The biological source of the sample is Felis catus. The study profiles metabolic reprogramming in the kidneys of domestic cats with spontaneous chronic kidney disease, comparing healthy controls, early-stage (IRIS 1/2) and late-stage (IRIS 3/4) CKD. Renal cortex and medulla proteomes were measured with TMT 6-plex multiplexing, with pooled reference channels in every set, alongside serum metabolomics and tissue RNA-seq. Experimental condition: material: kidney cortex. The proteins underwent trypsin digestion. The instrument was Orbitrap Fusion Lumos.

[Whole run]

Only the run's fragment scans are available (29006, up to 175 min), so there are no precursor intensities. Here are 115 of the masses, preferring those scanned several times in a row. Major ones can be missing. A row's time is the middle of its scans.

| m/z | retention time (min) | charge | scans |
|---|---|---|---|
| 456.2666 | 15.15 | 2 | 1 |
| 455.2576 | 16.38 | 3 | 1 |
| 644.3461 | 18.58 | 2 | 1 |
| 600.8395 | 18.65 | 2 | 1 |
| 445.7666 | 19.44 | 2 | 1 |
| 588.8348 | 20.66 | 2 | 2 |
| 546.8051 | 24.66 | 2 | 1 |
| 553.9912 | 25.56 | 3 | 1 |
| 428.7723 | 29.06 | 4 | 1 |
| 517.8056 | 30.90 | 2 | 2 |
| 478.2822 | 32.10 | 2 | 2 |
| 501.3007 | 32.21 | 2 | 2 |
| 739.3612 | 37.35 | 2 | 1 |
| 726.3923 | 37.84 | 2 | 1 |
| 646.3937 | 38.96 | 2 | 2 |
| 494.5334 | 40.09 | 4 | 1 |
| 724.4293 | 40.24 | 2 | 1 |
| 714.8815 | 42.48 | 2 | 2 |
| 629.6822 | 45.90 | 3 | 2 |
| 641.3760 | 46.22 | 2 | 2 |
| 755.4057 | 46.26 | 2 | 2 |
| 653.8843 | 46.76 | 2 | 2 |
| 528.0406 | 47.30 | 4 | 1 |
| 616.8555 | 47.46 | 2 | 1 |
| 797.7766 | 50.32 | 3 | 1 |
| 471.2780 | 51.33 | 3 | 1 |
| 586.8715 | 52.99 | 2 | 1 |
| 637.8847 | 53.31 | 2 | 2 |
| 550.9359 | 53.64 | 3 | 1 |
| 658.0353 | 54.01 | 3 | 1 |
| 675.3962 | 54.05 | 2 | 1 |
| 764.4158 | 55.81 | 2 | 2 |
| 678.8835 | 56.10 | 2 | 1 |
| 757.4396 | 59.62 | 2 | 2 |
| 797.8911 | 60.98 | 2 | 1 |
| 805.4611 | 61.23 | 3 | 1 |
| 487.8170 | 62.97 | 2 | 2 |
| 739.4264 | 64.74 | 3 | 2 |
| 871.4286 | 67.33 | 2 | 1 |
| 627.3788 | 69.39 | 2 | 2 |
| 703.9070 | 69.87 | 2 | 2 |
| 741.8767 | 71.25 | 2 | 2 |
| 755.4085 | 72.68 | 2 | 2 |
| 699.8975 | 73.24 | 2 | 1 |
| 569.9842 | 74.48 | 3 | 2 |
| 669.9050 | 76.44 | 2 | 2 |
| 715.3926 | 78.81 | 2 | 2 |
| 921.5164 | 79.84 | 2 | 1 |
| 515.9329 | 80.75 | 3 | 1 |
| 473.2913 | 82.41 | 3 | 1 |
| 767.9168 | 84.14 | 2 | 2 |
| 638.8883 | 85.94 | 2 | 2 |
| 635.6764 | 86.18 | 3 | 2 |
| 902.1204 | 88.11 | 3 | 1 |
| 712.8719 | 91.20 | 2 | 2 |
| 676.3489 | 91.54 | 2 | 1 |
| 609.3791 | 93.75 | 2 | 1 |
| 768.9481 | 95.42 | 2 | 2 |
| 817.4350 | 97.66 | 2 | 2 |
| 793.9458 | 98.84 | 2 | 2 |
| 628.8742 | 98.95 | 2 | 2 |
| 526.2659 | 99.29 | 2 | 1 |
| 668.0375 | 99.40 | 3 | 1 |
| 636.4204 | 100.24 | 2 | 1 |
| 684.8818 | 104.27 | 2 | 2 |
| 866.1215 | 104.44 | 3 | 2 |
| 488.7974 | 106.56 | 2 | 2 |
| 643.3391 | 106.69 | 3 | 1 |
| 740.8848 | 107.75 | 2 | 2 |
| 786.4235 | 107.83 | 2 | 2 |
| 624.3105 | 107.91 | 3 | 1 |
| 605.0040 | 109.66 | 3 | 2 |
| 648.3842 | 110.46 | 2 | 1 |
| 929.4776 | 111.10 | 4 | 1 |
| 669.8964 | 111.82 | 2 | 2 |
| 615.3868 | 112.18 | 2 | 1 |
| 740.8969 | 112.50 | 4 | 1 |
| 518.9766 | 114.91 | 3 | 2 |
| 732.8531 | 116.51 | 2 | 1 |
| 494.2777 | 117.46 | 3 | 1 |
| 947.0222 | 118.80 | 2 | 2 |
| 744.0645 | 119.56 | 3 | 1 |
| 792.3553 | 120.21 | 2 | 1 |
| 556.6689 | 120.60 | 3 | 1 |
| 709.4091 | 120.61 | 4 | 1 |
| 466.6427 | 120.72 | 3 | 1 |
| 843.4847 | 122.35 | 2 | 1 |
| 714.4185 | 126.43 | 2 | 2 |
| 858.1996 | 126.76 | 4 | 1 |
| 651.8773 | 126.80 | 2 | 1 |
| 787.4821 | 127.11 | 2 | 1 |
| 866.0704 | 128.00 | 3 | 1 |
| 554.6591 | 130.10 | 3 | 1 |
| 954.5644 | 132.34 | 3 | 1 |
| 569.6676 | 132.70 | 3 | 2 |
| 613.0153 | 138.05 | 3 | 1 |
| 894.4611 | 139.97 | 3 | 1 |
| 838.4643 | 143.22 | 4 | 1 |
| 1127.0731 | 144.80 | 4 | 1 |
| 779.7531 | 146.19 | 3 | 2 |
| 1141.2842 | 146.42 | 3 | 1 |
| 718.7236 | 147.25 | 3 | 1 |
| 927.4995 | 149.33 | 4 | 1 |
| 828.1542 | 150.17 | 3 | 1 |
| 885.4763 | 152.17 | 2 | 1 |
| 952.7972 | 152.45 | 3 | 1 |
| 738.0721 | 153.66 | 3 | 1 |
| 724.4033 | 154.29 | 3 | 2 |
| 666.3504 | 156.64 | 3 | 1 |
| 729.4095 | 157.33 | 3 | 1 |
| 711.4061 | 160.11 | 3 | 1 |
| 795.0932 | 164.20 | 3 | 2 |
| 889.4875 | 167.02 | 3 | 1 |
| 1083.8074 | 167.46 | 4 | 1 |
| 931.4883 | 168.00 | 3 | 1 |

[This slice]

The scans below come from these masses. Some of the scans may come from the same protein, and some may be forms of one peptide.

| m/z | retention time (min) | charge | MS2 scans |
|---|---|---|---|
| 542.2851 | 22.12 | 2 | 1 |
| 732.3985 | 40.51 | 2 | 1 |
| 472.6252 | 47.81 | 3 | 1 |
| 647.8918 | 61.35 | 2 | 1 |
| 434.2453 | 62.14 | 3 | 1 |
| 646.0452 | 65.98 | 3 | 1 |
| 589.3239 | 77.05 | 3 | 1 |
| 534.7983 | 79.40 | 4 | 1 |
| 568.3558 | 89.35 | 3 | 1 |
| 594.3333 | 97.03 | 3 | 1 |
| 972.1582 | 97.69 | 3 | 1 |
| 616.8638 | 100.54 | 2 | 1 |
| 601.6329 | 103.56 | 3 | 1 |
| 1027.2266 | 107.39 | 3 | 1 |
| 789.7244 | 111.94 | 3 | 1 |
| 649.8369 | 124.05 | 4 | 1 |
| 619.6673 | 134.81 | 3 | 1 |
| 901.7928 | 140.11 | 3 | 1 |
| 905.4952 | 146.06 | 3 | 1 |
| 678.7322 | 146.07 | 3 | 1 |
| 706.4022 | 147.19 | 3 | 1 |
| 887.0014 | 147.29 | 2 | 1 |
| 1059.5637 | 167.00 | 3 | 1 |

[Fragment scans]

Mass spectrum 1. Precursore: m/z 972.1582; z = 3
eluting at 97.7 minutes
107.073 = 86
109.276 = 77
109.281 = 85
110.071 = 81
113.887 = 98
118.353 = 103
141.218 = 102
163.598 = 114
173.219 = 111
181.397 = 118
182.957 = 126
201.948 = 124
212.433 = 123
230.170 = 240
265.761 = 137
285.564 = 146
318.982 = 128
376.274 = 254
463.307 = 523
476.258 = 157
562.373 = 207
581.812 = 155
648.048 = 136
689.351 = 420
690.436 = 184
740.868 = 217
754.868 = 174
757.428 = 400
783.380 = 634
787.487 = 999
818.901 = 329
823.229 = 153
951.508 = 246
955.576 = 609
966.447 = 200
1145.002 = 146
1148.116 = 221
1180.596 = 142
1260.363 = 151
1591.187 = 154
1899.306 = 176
Plausible peptides:
  [+229.1629]-LLEGDHGPNTGGMGAYC[+57.0215]PAPQVSK[+229.1629] (near certain)
From: Trifunctional purine biosynthetic protein adenosine-3 (GART, A0ABI7YY15)
Fragment assignments: 787.487 y5 | 783.380 b14^2+ | 955.576 y7 | 463.307 y2 | 689.351 b12^2+ | 757.428 b5 | 818.901 b15^2+ | 376.274 y1 | 951.508 b7 | 230.170 tag ion | 562.373 y3 | 690.436 y4 | 754.868 b13^2+ | 476.258 b7^2+ | 110.071 imm H

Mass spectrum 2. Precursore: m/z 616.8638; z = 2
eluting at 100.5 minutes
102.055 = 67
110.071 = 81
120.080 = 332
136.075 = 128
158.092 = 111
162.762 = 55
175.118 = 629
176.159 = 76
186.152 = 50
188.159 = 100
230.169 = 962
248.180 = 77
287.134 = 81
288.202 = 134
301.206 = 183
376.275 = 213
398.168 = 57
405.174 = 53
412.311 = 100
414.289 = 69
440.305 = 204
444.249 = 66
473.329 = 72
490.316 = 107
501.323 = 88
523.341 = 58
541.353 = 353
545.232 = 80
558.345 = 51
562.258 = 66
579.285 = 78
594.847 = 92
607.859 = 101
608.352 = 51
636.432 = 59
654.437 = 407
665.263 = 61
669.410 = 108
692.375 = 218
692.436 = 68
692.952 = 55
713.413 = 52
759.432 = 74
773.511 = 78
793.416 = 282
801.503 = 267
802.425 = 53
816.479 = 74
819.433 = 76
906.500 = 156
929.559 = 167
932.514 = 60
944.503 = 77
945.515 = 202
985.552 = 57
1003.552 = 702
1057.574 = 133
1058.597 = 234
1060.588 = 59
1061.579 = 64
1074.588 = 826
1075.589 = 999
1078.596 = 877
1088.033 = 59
Plausible peptides:
  [+229.1629]-ALSPAFELR (very likely)
From: Nicastrin (NCSTN, A0ABI7WVA1)
Fragment assignments: 230.169 tag ion | 175.118 y1 | 120.080 imm F | 1058.597 b8 | 945.515 b7 | 301.206 b1 | 288.202 y2 | 158.092 y1-NH3 | 669.410 b5 | 607.859 prec-H2O^2+ | 501.323 b3 | 819.433 y7 | 816.479 b6 | 473.329 a3 | 414.289 b2 | 102.055 imm E | 932.514 y8 | 608.352 prec-NH3^2+
Likely interfering peptide: [+229.1629]-PITIFQER/2 at m/z 616.86, with 440.305 b2 | 541.353 b3 | 579.285 y4 | 654.437 b4 | 793.416 y6 | 801.503 b5 | 906.500 y7 | 929.559 b6

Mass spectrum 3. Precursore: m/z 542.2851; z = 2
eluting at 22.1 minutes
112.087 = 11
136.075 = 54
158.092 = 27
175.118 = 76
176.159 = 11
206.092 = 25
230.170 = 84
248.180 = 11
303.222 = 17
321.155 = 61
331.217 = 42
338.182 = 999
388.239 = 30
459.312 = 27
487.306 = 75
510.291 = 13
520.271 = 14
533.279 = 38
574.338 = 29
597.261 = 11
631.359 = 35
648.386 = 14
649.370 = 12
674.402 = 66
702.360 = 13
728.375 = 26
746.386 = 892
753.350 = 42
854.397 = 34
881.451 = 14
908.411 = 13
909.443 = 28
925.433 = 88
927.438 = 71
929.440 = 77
Plausible peptides:
  [+229.1629]-TGVSGDYR (near certain)
From: N-ribosyldihydronicotinamide:quinone dehydrogenase 2 (NQO2, A0ABI7XSZ0)
Fragment assignments: 338.182 y2 | 746.386 b6 | 230.170 tag ion | 175.118 y1 | 487.306 b3 | 321.155 y2-NH3 | 136.075 imm Y | 331.217 b1 | 753.350 y7 | 533.279 prec-H2O^2+ | 631.359 b5 | 388.239 b2 | 574.338 b4 | 909.443 b7 | 158.092 y1-NH3 | 459.312 a3 | 728.375 b6-H2O | 303.222 a1 | 881.451 a7 | 597.261 y5 | 112.087 imm R-NH3

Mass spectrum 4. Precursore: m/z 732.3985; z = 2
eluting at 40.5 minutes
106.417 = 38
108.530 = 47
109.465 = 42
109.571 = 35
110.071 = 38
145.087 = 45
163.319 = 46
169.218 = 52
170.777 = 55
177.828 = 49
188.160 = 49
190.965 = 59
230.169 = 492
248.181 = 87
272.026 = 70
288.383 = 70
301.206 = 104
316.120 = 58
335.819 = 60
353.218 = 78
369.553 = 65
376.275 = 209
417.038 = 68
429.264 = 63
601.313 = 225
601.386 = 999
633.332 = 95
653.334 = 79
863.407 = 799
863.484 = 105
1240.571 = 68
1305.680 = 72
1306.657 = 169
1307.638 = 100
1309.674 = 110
Plausible peptides:
  [+229.1629]-AQGDFDPGAK[+229.1629] (near certain)
From: Angiotensin-converting enzyme (ACE, A0ABI7Z7Y4)
Fragment assignments: 601.386 y4 | 863.407 b6 | 230.169 tag ion | 601.313 b4 | 376.275 y1 | 863.484 y6 | 301.206 b1 | 429.264 b2

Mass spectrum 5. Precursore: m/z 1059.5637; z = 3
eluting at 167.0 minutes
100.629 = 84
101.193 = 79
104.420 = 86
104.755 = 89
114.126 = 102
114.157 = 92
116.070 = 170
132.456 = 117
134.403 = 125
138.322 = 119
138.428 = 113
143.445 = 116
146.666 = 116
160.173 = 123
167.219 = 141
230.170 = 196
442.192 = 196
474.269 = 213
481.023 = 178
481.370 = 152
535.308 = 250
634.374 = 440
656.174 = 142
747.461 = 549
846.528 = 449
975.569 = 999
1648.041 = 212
Plausible peptides:
  [+229.1629]-FSAVLVEPPPLSLPGAGLSAQELSSGPGDGP isolated at M+1 (toss-up)
From: Tripartite motif containing 28 (TRIM28, A0ABI8APN6), if the peptide is right
Fragment assignments: 975.569 b7 | 747.461 b5 | 846.528 b6 | 634.374 b4 | 535.308 b3 | 230.170 tag ion | 442.192 y5 | 116.070 y1

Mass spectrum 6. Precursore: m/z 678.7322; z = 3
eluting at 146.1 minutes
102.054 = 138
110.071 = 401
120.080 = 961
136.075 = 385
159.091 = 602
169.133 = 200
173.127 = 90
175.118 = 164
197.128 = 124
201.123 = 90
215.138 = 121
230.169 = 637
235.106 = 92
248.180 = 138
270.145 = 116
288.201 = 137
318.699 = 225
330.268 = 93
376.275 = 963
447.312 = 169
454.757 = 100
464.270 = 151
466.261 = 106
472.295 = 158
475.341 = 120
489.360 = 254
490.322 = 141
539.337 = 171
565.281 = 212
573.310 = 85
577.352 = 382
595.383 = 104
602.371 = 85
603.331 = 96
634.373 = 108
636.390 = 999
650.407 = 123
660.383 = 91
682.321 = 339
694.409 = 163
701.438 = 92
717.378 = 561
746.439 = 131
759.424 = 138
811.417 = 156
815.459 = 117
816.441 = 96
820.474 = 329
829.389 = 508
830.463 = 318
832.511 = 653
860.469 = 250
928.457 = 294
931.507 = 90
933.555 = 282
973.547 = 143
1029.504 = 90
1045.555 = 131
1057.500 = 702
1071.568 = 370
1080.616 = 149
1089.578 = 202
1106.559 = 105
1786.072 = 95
Plausible peptides:
  [+229.1629]-ELMNLTGTIPVPYK[+229.1629] (very likely)
From: UEV domain-containing protein (TSG101, A0ABI7YGP3)
Fragment assignments: 636.390 y3 | 376.275 y1 | 832.511 y5 | 230.169 tag ion | 717.378 b4 | 136.075 imm Y | 1071.568 b8-H2O | 830.463 b5 | 318.699 y3^2+ | 1089.578 b8 | 539.337 y2 | 472.295 b2 | 102.054 imm E | 603.331 b3 | 931.507 b6

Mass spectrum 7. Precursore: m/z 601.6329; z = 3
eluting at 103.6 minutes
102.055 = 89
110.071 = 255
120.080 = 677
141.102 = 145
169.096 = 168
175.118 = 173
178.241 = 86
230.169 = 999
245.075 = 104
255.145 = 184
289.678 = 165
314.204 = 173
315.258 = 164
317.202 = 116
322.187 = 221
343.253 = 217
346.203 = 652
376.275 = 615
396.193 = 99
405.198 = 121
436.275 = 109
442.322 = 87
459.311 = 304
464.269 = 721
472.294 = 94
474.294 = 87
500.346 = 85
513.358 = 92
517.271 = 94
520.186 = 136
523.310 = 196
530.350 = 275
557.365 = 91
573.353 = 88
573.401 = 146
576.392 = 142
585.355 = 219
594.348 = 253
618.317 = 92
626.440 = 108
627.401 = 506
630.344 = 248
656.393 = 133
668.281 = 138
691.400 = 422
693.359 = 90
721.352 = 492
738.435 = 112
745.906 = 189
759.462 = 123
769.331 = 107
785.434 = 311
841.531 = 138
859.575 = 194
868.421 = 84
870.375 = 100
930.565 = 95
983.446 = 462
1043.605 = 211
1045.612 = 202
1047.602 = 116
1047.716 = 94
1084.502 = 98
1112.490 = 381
Plausible peptides:
  [+229.1629]-SFPC[+57.0215]FDEPAM[+15.9949]K[+229.1629] (near certain)
From: Aminopeptidase N (ANPEP, P79171)
Fragment assignments: 230.169 tag ion | 464.269 b2 | 120.080 imm F | 346.203 y4^2+ | 376.275 y1 | 627.401 y4-CH4SO | 721.352 b4 | 983.446 b6 | 691.400 y4 | 1112.490 b7 | 459.311 y2-CH4SO | 530.350 y3-CH4SO | 594.348 y3 | 523.310 y2 | 314.204 y4-CH4SO^2+ | 520.186 int PC[+57.0215]FD | 317.202 b1 | 436.275 a2 | 1084.502 a7 | 693.359 a4 | 102.055 imm E | 868.421 b5

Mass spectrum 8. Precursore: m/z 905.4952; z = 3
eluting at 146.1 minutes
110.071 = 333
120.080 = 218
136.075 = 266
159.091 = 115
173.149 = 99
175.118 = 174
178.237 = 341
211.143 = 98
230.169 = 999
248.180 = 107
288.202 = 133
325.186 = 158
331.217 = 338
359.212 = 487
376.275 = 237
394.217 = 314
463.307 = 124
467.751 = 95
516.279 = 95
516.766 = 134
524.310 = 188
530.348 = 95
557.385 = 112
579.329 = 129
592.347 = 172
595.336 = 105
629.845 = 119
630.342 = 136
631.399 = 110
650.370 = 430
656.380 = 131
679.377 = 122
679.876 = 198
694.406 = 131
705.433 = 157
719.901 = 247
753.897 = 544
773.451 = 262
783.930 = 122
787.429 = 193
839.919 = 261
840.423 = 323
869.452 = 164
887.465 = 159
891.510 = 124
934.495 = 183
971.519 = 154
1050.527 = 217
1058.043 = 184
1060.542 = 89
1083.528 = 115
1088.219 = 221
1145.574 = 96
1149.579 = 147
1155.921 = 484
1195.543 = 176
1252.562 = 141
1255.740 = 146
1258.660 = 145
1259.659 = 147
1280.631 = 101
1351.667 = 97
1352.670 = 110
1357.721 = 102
Plausible peptides:
  [+229.1629]-SVYAHFPINVVIQEN[+0.9840]GSLVEIR (very likely)
From: Large ribosomal subunit protein uL6 (RPL9, A0ABI7YIU2)
Fragment assignments: 230.169 tag ion | 650.370 b4 | 110.071 imm H | 394.217 b5^2+ | 136.075 imm Y | 773.451 y7 | 719.901 b11-H2O^2+ | 120.080 imm F | 679.876 b10^2+ 13C | 787.429 b5 | 934.495 b6 | 175.118 y1 | 325.186 int PIN | 971.519 b15^2+ | 1259.659 b9 13C | 1258.660 b9 | 630.342 b9^2+ 13C | 288.202 y2 | 579.329 b3 | 679.377 b10^2+ | 629.845 b9^2+ | 1145.574 y10 | 467.751 b6^2+ | 516.279 b7^2+

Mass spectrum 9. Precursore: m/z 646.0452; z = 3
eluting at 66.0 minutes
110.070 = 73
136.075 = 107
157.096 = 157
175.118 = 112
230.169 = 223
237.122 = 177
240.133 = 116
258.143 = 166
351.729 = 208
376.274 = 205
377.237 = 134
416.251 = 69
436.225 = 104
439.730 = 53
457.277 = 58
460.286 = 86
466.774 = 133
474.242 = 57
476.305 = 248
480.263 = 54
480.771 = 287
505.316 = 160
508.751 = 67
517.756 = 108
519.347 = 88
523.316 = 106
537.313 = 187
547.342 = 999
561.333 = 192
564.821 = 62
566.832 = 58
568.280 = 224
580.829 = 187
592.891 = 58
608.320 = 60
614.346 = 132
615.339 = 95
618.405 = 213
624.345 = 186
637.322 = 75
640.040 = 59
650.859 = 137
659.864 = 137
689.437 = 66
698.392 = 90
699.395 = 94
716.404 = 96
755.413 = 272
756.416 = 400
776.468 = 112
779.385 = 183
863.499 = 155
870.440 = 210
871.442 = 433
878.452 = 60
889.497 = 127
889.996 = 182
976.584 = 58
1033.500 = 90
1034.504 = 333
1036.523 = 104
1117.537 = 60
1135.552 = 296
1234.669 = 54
Plausible peptides:
  [+229.1629]-K[+229.1629]DEELSSALEK[+229.1629] (near certain)
From: UEV domain-containing protein (TSG101, A0ABI7YGP3)
Fragment assignments: 480.771 b4^2+ | 230.169 tag ion | 618.405 y3 | 351.729 b2^2+ | 376.274 y1 | 537.313 b5^2+ | 580.829 b6^2+ | 624.345 b7^2+ | 505.316 y2 | 863.499 y6 | 650.859 b8-H2O^2+ | 659.864 b8^2+ | 776.468 y5 | 716.404 b9^2+ | 615.339 b7-H2O^2+ | 416.251 b3^2+ | 689.437 y4 | 640.040 prec-H2O^3+ | 976.584 y7 | 1234.669 y9

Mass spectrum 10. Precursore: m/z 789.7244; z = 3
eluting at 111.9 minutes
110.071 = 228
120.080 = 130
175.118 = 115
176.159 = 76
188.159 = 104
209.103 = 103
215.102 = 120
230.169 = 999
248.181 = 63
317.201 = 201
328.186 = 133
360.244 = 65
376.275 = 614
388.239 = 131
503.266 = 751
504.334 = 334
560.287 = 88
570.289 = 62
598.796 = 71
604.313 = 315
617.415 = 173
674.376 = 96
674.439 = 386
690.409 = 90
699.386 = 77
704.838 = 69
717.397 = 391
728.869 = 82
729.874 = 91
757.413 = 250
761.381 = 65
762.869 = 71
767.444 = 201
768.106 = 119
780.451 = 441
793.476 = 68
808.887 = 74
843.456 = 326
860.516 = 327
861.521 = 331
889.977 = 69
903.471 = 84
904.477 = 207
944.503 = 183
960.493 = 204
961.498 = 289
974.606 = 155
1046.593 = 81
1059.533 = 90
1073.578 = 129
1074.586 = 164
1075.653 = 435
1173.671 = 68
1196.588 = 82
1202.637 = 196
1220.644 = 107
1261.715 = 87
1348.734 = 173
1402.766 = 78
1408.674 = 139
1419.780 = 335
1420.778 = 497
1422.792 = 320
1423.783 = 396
Plausible peptides:
  VDLFYLHAPDHDTPVEETLR (very likely)
From: NADP-dependent oxidoreductase domain-containing protein (A0ABI7ZPU9)
Fragment assignments: 843.456 y7 | 110.071 imm H | 944.503 y8 | 1408.674 y12 | 328.186 b3 | 120.080 imm F | 215.102 b2 | 175.118 y1 | 1059.533 y9 | 1196.588 y10 | 808.887 y14^2+ | 598.796 y10^2+ | 704.838 y12^2+

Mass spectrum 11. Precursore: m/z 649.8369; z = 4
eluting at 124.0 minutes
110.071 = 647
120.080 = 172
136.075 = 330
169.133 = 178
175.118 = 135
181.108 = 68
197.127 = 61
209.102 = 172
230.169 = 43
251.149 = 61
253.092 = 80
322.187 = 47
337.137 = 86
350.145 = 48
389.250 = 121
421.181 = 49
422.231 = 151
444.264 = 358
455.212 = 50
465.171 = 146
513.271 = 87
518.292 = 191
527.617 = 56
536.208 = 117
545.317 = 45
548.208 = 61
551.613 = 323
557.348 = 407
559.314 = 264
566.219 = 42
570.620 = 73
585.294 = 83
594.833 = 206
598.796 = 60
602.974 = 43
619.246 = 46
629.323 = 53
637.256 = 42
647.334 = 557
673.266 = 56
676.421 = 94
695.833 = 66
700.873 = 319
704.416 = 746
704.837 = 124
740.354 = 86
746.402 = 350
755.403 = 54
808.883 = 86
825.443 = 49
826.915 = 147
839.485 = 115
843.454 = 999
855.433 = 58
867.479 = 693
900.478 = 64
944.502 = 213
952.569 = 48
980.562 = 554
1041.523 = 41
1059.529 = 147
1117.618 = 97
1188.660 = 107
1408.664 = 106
Compared with scan 10, this peptide measures about 229.17 Da heavier. Shared peaks include that scan's y1, y7, y8, y9, y10^2+, y12, y12^2+ and y14^2+. Shifted by that mass: that scan's b2 to 444.264, b3 to 557.348.
Plausible peptides:
  [+229.1629]-VDLFYLHAPDHDTPVEETLR (near certain)
From: NADP-dependent oxidoreductase domain-containing protein (A0ABI7ZPU9)
Fragment assignments: 843.454 y7 | 704.416 b4 | 867.479 b5 | 110.071 imm H | 647.334 y5 | 980.562 b6 | 557.348 b3 | 444.264 b2 | 746.402 y6 | 136.075 imm Y | 551.613 b12^3+ | 700.873 b10^2+ | 559.314 b7^2+ | 944.502 y8 | 594.833 b8^2+ | 518.292 y4 | 169.133 int PV-CO | 120.080 imm F | 209.102 int HA | 422.231 y7^2+ | 826.915 b12^2+ | 1059.529 y9 | 465.171 int PDHD | 175.118 y1 | 704.837 y12^2+ | 389.250 y3 | 839.485 a5 | 1188.660 b8 | 1408.664 y12 | 1117.618 b7 | 676.421 a4 | 513.271 b11^3+ | 808.883 y14^2+ | 740.354 y13^2+ | 585.294 b13^3+ | 253.092 int DH | 181.108 int HA-CO | 695.833 y12-H2O^2+ | 197.127 int PV | 251.149 int LH | 598.796 y10^2+ | 629.323 y5-H2O | 455.212 int PVEE | 421.181 int HAPD | 825.443 y7-H2O | 952.569 a6 | 350.145 int PDH | 322.187 int LHA | 230.169 tag ion | 566.219 int PDHDT | 1041.523 y9-H2O

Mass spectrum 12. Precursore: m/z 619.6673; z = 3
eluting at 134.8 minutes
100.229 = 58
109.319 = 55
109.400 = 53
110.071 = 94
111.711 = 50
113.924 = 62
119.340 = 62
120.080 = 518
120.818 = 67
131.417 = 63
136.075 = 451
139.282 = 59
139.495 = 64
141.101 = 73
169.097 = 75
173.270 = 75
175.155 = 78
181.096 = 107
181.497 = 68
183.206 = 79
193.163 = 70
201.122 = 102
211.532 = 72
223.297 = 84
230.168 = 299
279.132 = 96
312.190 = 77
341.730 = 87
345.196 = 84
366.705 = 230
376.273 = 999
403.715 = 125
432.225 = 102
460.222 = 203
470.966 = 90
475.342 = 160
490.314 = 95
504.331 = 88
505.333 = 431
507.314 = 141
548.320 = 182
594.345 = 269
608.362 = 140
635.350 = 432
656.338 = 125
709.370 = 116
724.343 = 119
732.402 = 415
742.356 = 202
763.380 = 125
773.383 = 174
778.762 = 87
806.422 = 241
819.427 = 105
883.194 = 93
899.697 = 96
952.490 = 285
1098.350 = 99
Plausible peptides:
  [+229.1629]-DFYSPLVPDSMK[+229.1629] (near certain)
From: Claudin (CLDN2, A0ABI7Y4F0)
Fragment assignments: 376.273 y1 | 120.080 imm F | 136.075 imm Y | 230.168 tag ion | 952.490 b6 | 594.345 y3 | 806.422 y5 | 742.356 b4 | 507.314 y2 | 403.715 y5^2+ | 724.343 b4-H2O | 709.370 y4 | 345.196 b1

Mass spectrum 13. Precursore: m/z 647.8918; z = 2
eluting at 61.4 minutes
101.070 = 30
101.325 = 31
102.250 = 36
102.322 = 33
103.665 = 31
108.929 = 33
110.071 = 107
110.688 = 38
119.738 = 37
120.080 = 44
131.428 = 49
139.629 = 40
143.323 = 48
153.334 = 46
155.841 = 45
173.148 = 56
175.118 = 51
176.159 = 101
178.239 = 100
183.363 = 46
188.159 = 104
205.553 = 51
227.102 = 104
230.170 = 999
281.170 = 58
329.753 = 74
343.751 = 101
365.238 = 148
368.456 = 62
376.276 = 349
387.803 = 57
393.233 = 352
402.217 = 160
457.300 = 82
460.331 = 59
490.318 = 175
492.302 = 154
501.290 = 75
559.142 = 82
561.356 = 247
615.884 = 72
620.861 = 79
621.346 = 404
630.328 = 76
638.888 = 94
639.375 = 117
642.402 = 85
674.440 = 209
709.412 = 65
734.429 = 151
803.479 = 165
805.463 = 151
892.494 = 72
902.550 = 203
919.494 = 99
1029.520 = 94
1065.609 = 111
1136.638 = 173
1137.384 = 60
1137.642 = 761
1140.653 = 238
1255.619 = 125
Plausible peptides:
  [+229.1629]-YVELANK[+229.1629] (near certain)
From: Angiotensin-converting enzyme (ACE, A0ABI7Z7Y4)
Fragment assignments: 230.170 tag ion | 621.346 b3 | 393.233 b1 | 376.276 y1 | 561.356 y3 | 674.440 y4 | 902.550 y6 | 490.318 y2 | 803.479 y5 | 492.302 b2 | 805.463 b5 | 734.429 b4 | 365.238 a1 | 639.375 prec-NH3^2+ | 638.888 prec-H2O^2+

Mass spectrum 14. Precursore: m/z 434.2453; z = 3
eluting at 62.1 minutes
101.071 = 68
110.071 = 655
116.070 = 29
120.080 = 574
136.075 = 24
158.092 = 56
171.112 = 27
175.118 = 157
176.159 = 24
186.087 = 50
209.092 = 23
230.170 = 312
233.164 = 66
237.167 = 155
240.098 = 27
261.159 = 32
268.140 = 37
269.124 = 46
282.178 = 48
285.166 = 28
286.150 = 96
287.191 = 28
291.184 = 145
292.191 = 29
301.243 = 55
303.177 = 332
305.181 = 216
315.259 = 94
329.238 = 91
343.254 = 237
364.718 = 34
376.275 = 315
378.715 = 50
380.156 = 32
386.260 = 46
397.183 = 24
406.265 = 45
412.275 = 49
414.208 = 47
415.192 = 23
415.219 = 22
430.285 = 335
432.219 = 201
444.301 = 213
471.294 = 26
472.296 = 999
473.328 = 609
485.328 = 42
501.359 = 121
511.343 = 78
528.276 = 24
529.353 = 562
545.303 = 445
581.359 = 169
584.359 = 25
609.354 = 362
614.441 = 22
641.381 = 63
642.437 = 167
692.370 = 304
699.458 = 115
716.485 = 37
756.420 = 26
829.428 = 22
Plausible peptides:
  [+229.1629]-LEHFLEQR (near certain)
From: Receptor expression-enhancing protein 6 (A0ABI8A508)
Fragment assignments: 472.296 b2 | 110.071 imm H | 120.080 imm F | 545.303 y4 | 609.354 b3 | 303.177 y2 | 230.170 tag ion | 692.370 y5 | 343.254 b1 | 305.181 b3^2+ | 444.301 a2 | 432.219 y3 | 581.359 a3 | 175.118 y1 | 286.150 y2-NH3 | 315.259 a1 | 101.071 imm Q | 233.164 int FL-CO | 158.092 y1-NH3 | 378.715 b4^2+ | 414.208 y3-H2O | 261.159 int FL | 285.166 y2-H2O | 756.420 b4 | 528.276 y4-NH3 | 415.192 y3-NH3 | 829.428 y6 | 415.219 y6^2+

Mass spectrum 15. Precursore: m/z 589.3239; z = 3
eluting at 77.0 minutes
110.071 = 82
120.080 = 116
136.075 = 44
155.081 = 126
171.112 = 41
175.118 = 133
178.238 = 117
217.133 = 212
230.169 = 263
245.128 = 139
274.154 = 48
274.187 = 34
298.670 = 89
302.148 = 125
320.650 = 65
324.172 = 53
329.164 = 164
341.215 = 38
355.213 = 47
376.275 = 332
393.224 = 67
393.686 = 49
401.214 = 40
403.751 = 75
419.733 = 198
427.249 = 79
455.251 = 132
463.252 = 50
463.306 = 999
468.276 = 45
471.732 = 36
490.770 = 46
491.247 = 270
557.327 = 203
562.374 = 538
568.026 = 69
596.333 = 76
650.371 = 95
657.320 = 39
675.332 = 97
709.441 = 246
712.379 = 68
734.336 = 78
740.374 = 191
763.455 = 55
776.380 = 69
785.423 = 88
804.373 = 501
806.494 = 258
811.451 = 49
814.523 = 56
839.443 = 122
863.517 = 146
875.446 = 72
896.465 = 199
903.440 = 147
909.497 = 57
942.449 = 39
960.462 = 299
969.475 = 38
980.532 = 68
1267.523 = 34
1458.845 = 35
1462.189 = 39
Plausible peptides:
  [+229.1629]-M[+15.9949]NPSEVGPFVSK[+229.1629] (near certain)
From: AU RNA binding methylglutaconyl-CoA hydratase (AUH, A0ABI7WX74)
Fragment assignments: 463.306 y2 | 562.374 y3 | 804.373 b5 | 376.275 y1 | 960.462 b7 | 491.247 b2 | 230.169 tag ion | 806.494 y5 | 709.441 y4 | 217.133 int PF-CO | 896.465 b7-CH4SO | 740.374 b5-CH4SO | 903.440 b6 | 863.517 y6 | 245.128 int PF | 155.081 int GP | 302.148 int GPF | 839.443 b6-CH4SO | 120.080 imm F | 675.332 b4 | 427.249 b2-CH4SO | 403.751 y5^2+ | 875.446 a6 | 776.380 a5 | 463.252 a2 | 401.214 int VGPF | 657.320 b4-H2O | 942.449 b7-H2O

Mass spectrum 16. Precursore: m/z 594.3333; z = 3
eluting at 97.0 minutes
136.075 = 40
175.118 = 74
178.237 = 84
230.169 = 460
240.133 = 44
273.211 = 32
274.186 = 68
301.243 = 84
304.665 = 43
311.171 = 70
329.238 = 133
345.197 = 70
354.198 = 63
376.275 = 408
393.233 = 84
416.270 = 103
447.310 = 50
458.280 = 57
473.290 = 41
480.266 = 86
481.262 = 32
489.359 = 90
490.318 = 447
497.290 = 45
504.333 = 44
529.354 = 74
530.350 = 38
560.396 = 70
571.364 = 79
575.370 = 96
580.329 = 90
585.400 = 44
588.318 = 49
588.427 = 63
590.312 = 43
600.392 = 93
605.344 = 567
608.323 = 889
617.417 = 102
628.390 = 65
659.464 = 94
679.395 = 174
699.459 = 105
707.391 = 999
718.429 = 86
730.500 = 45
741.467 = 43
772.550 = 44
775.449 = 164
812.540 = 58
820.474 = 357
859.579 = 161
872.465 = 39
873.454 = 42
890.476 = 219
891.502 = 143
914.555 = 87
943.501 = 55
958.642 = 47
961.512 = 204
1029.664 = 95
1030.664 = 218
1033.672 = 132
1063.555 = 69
Plausible peptides:
  [+229.1629]-YSQVLADGLDNK[+229.1629] (near certain)
From: Small ribosomal subunit protein uS13 (A0ABI7VRD2)
Fragment assignments: 707.391 b4 | 608.323 b3 | 605.344 y3 | 230.169 tag ion | 490.318 y2 | 376.275 y1 | 820.474 b5 | 890.476 y6 | 961.512 y7 | 679.395 a4 | 775.449 y5 | 580.329 a3 | 718.429 y4 | 480.266 b2 | 393.233 b1 | 1063.555 b8 | 943.501 y7-H2O | 588.318 y3-NH3 | 590.312 b3-H2O | 873.454 y6-NH3 | 473.290 y2-NH3 | 136.075 imm Y | 872.465 y6-H2O | 481.262 y7^2+

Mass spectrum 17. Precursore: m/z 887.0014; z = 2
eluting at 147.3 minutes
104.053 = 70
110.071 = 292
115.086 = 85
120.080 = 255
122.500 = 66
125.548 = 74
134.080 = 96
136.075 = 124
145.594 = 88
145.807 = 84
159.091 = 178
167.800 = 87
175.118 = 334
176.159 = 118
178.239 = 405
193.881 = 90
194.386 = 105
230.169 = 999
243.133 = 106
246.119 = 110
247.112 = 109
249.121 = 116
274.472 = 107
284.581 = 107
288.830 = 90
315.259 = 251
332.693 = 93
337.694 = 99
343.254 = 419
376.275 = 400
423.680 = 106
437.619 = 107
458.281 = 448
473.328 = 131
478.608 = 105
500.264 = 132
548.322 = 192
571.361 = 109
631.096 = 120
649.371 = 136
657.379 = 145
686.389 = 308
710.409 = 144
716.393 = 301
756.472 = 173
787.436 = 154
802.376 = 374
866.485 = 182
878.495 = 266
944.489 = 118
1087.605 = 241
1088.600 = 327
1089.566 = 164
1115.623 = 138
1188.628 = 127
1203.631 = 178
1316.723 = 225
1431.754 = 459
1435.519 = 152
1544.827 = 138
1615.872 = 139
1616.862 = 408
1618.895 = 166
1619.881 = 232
Plausible peptides:
  [+229.1629]-LDLDTTEAVVAGIAR (near certain)
From: Trifunctional purine biosynthetic protein adenosine-3 (GART, A0ABI7YY15)
Fragment assignments: 230.169 tag ion | 458.281 b2 | 343.254 b1 | 175.118 y1 | 1088.600 y11 13C | 686.389 b4 | 878.495 prec-NH3^2+ | 315.259 a1 | 1087.605 y11 | 756.472 y8 | 787.436 b5 | 571.361 b3

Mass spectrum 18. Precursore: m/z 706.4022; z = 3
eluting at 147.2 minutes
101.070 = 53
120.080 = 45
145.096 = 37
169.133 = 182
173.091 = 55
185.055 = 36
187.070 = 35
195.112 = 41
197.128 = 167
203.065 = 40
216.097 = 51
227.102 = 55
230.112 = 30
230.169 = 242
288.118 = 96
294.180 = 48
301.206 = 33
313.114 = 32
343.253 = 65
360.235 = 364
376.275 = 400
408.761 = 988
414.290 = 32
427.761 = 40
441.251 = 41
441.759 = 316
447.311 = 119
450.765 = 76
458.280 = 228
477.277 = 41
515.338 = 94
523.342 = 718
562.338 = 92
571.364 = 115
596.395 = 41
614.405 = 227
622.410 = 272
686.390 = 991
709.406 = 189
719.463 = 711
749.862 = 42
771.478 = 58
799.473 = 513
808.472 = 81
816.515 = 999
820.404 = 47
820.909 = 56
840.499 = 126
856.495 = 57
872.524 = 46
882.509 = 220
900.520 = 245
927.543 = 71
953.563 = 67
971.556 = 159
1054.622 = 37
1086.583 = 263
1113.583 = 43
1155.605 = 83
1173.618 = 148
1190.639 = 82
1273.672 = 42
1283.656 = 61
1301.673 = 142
Plausible peptides:
  [+229.1629]-LDLDLTADSQPPVFK[+229.1629] (near certain)
From: Tripartite motif containing 28 (TRIM28, A0ABI8APN6)
Fragment assignments: 816.515 y5 | 686.390 b4 | 408.761 y5^2+ | 523.342 y2 | 719.463 y4 | 799.473 b5 | 376.275 y1 | 360.235 y4^2+ | 622.410 y3 | 1086.583 b8 | 900.520 b6 | 230.169 tag ion | 458.280 b2 | 882.509 b6-H2O | 169.133 int PV-CO | 197.128 int PV | 971.556 b7 | 1173.618 b9 | 1301.673 b10 | 571.364 b3 | 288.118 int TAD | 1155.605 b9-H2O | 927.543 y6-NH3 | 343.253 b1 | 1283.656 b10-H2O | 771.478 a5 | 173.091 int TA | 101.070 imm Q | 216.097 int SQ | 294.180 int PPV | 872.524 a6 | 120.080 imm F | 1273.672 a10 | 441.251 int PPVF | 195.112 int PP | 203.065 int DS | 145.096 int TA-CO | 185.055 int DS-H2O | 187.070 int AD
Likely interfering peptide: [+229.1629]-ALTVPELTQQVFDAK[+229.1629]/3 at m/z 706.75, with 414.290 b2 | 447.311 y2 | 515.338 b3 | 562.338 y3 | 614.405 b4 | 709.406 y4 | 808.472 y5 | 840.499 b6

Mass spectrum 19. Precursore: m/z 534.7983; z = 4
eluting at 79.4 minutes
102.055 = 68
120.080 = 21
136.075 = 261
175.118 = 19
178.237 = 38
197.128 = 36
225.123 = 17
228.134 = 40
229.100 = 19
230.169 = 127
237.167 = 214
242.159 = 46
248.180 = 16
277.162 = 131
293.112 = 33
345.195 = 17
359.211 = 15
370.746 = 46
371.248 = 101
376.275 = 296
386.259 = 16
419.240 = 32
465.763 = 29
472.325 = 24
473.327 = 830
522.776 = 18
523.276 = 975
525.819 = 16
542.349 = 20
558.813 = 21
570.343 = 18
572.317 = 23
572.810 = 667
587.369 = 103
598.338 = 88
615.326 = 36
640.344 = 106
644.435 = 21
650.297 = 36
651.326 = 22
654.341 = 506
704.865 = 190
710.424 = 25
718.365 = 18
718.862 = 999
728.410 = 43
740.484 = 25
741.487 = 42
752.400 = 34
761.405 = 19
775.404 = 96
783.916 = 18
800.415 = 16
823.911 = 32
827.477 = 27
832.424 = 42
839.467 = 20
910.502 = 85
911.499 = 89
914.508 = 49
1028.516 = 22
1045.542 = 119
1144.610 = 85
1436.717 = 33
Plausible peptides:
  [+229.1629]-DRTQSLDVYELNPK[+229.1629] (near certain)
From: Acid ceramidase (ASAH1, A0ABI7WUS1)
Fragment assignments: 718.862 b10^2+ | 523.276 b7^2+ | 473.327 y2 | 572.810 b8^2+ | 654.341 b9^2+ | 376.275 y1 | 136.075 imm Y | 237.167 y2^2+ | 230.169 tag ion | 1045.542 b7 | 587.369 y3 | 775.404 b11^2+ | 1144.610 b8 | 102.055 imm E | 832.424 b12^2+ | 228.134 int LN | 293.112 int YE | 1436.717 b10 | 823.911 b12-NH3^2+ | 465.763 b6^2+ | 1028.516 b7-NH3 | 570.343 y3-NH3 | 345.195 b1

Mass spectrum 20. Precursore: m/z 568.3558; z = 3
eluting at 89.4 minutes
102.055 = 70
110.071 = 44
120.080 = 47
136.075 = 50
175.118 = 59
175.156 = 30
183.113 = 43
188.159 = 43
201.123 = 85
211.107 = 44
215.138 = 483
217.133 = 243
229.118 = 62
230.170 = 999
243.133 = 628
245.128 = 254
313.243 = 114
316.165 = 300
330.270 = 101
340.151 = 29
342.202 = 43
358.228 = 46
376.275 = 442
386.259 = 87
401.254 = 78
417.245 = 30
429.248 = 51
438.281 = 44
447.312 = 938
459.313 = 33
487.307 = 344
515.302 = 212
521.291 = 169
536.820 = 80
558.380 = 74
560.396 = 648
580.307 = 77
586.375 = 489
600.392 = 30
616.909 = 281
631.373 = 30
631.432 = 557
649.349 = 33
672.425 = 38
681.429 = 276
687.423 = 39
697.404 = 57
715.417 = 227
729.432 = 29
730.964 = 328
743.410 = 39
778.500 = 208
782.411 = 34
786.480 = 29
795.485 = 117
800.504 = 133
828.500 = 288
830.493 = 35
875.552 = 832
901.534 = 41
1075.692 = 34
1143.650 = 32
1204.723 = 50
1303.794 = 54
Plausible peptides:
  IEVEK[+229.1629]PFAIAK[+229.1629] (near certain)
From: Peptidyl-prolyl cis-trans isomerase (PPIB, G3XEW6)
Fragment assignments: 230.170 tag ion | 447.312 y2 | 875.552 y6 | 560.396 y3 | 243.133 b2 | 631.432 y4 | 586.375 int VEK[+229.1629] | 215.138 a2 | 376.275 y1 | 487.307 int EK[+229.1629] | 730.964 y9^2+ | 316.165 int PFA | 828.500 b5 | 616.909 y7^2+ | 681.429 y8^2+ | 245.128 int PF | 217.133 int PF-CO | 715.417 int EVEK[+229.1629] | 778.500 y5 | 800.504 a5 | 795.485 y10^2+ | 201.123 int EV-CO | 102.055 imm E | 229.118 int EV | 429.248 int PFAI | 120.080 imm F | 438.281 y6^2+ | 211.107 int EV-H2O | 342.202 b3 | 672.425 y8-H2O^2+ | 459.313 int EK[+229.1629]-CO | 1143.650 b8 | 786.480 y10-H2O^2+

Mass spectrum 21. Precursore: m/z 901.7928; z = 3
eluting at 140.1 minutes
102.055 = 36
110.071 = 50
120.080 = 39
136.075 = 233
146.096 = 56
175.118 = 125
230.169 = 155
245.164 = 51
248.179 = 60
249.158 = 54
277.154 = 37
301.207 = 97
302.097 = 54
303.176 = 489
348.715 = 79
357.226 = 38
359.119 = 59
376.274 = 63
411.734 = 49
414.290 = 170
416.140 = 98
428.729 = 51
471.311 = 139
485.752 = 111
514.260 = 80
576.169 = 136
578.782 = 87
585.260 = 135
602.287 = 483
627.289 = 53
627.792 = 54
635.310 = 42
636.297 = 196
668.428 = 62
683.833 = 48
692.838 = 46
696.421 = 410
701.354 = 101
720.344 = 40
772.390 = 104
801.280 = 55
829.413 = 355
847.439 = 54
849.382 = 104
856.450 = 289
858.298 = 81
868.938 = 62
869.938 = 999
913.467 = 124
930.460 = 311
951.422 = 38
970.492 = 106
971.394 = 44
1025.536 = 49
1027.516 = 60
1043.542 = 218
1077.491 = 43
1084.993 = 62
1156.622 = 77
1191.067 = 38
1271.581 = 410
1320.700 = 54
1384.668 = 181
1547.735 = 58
Plausible peptides:
  [+229.1629]-ALGPQC[+57.0215]GGGEDLYILTGAVPSDQR (near certain)
From: Endonuclease domain containing 1 (ENDOD1, A0ABI7XBC2)
Fragment assignments: 303.176 y2 | 602.287 y5 | 1271.581 b11 | 696.421 b5 | 829.413 y8 | 930.460 y9 | 856.450 b6 | 136.075 imm Y | 1043.542 y10 | 1384.668 b12 | 414.290 b2 | 230.169 tag ion | 471.311 b3 | 585.260 y5-NH3 | 175.118 y1 | 913.467 b7 | 970.492 b8 | 772.390 y7 | 701.354 y6 | 301.207 b1 | 1156.622 y11 | 668.428 a5 | 1027.516 b9 | 359.119 int GGED | 1547.735 b13 | 302.097 int GED | 249.158 int LY-CO | 1025.536 y10-H2O | 277.154 int LY | 102.055 imm E

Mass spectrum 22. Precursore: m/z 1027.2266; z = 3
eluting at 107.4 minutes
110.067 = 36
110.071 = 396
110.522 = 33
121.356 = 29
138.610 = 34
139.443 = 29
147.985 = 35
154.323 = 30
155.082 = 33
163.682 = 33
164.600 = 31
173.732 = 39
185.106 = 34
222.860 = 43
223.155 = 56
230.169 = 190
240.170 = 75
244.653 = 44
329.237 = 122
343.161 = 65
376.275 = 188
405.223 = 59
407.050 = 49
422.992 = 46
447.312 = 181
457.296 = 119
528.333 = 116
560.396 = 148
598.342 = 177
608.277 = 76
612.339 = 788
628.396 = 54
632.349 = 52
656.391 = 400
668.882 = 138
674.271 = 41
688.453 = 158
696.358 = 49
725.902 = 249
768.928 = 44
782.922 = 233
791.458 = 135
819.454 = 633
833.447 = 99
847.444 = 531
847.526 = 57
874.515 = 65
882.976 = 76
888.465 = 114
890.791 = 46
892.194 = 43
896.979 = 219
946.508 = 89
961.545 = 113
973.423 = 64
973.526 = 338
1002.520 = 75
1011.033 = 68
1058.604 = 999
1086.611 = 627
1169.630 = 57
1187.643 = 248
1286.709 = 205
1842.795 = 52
Plausible peptides: unassigned

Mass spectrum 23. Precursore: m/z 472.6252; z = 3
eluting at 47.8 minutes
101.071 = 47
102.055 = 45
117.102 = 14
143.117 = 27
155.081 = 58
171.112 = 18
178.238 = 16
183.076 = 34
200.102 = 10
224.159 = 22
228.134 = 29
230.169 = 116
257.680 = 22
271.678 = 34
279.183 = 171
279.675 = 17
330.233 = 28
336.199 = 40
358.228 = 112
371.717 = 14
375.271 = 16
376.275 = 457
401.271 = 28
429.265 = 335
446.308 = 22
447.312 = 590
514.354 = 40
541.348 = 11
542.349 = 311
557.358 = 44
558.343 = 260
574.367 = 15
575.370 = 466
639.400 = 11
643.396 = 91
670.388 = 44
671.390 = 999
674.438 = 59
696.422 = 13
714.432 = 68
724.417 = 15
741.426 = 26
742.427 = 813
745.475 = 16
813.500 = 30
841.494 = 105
Plausible peptides:
  [+229.1629]-AQAELNALK[+229.1629] (likely)
  [+229.1629]-AQAELNLAK[+229.1629] (long shot)
The order of two neighbouring residues is in doubt.
From: UEV domain-containing protein (TSG101, A0ABI7YGP3), if the peptide is right
Fragment assignments (best match): 742.427 b5 | 376.275 y1 | 429.265 b2 | 230.169 tag ion | 714.432 a5 | 674.438 y4 | 101.071 imm Q | 102.055 imm E | 401.271 a2 | 724.417 b5-H2O

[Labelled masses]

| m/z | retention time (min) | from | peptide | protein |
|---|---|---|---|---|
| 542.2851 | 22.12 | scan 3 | [+229.1629]-TGVSGDYR | NQO2 |
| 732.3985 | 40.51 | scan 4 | [+229.1629]-AQGDFDPGAK[+229.1629] | ACE |
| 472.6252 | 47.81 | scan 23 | [+229.1629]-AQAELNALK[+229.1629] (uncertain) | TSG101, if the peptide is right |
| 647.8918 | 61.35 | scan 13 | [+229.1629]-YVELANK[+229.1629] | ACE |
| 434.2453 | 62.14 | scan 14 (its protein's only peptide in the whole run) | [+229.1629]-LEHFLEQR | Receptor expression-enhancing protein 6 (A0ABI8A508) (rests on one peptide) |
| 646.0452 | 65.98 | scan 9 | [+229.1629]-K[+229.1629]DEELSSALEK[+229.1629] | TSG101 |
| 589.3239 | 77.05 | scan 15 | [+229.1629]-M[+15.9949]NPSEVGPFVSK[+229.1629] | AUH |
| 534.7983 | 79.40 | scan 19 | [+229.1629]-DRTQSLDVYELNPK[+229.1629] | ASAH1 |
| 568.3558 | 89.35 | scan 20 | IEVEK[+229.1629]PFAIAK[+229.1629] | PPIB |
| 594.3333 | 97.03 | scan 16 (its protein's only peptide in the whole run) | [+229.1629]-YSQVLADGLDNK[+229.1629] | Small ribosomal subunit protein uS13 (A0ABI7VRD2) (rests on one peptide) |
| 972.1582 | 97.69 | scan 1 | [+229.1629]-LLEGDHGPNTGGMGAYC[+57.0215]PAPQVSK[+229.1629] | GART |
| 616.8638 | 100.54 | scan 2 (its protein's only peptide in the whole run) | [+229.1629]-ALSPAFELR | NCSTN (rests on one peptide) |
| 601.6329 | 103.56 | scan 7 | [+229.1629]-SFPC[+57.0215]FDEPAM[+15.9949]K[+229.1629] | ANPEP |
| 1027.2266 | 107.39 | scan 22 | unlabelled | - |
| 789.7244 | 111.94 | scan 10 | VDLFYLHAPDHDTPVEETLR | NADP-dependent oxidoreductase domain-containing protein (A0ABI7ZPU9) |
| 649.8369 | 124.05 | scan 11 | [+229.1629]-VDLFYLHAPDHDTPVEETLR | NADP-dependent oxidoreductase domain-containing protein (A0ABI7ZPU9) |
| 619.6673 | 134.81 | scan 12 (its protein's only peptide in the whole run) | [+229.1629]-DFYSPLVPDSMK[+229.1629] | CLDN2 (rests on one peptide) |
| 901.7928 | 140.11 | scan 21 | [+229.1629]-ALGPQC[+57.0215]GGGEDLYILTGAVPSDQR | ENDOD1 |
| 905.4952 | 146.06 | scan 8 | [+229.1629]-SVYAHFPINVVIQEN[+0.9840]GSLVEIR | RPL9 |
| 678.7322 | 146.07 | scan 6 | [+229.1629]-ELMNLTGTIPVPYK[+229.1629] | TSG101 |
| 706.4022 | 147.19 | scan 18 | [+229.1629]-LDLDLTADSQPPVFK[+229.1629] | TRIM28 |
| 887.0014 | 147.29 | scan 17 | [+229.1629]-LDLDTTEAVVAGIAR | GART |
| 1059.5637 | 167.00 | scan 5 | [+229.1629]-FSAVLVEPPPLSLPGAGLSAQELSSGPGDGP isolated at M+1 (uncertain) | TRIM28, if the peptide is right |

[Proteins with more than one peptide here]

- Scans 1 and 17: 2 peptides of Trifunctional purine biosynthetic protein adenosine-3 (GART, A0ABI7YY15). These scans cover residues 221-244 and 543-557 of its 1009 residues.
- Scans 4 and 13: 2 peptides of Angiotensin-converting enzyme (ACE, A0ABI7Z7Y4). These scans cover residues 815-821 and 1117-1126 of its 1316 residues.
- Scans 6 and 9: 2 peptides of UEV domain-containing protein (TSG101, A0ABI7YGP3). These scans cover residues 51-64 and 295-305 of its 430 residues. Scan 23 may belong here too.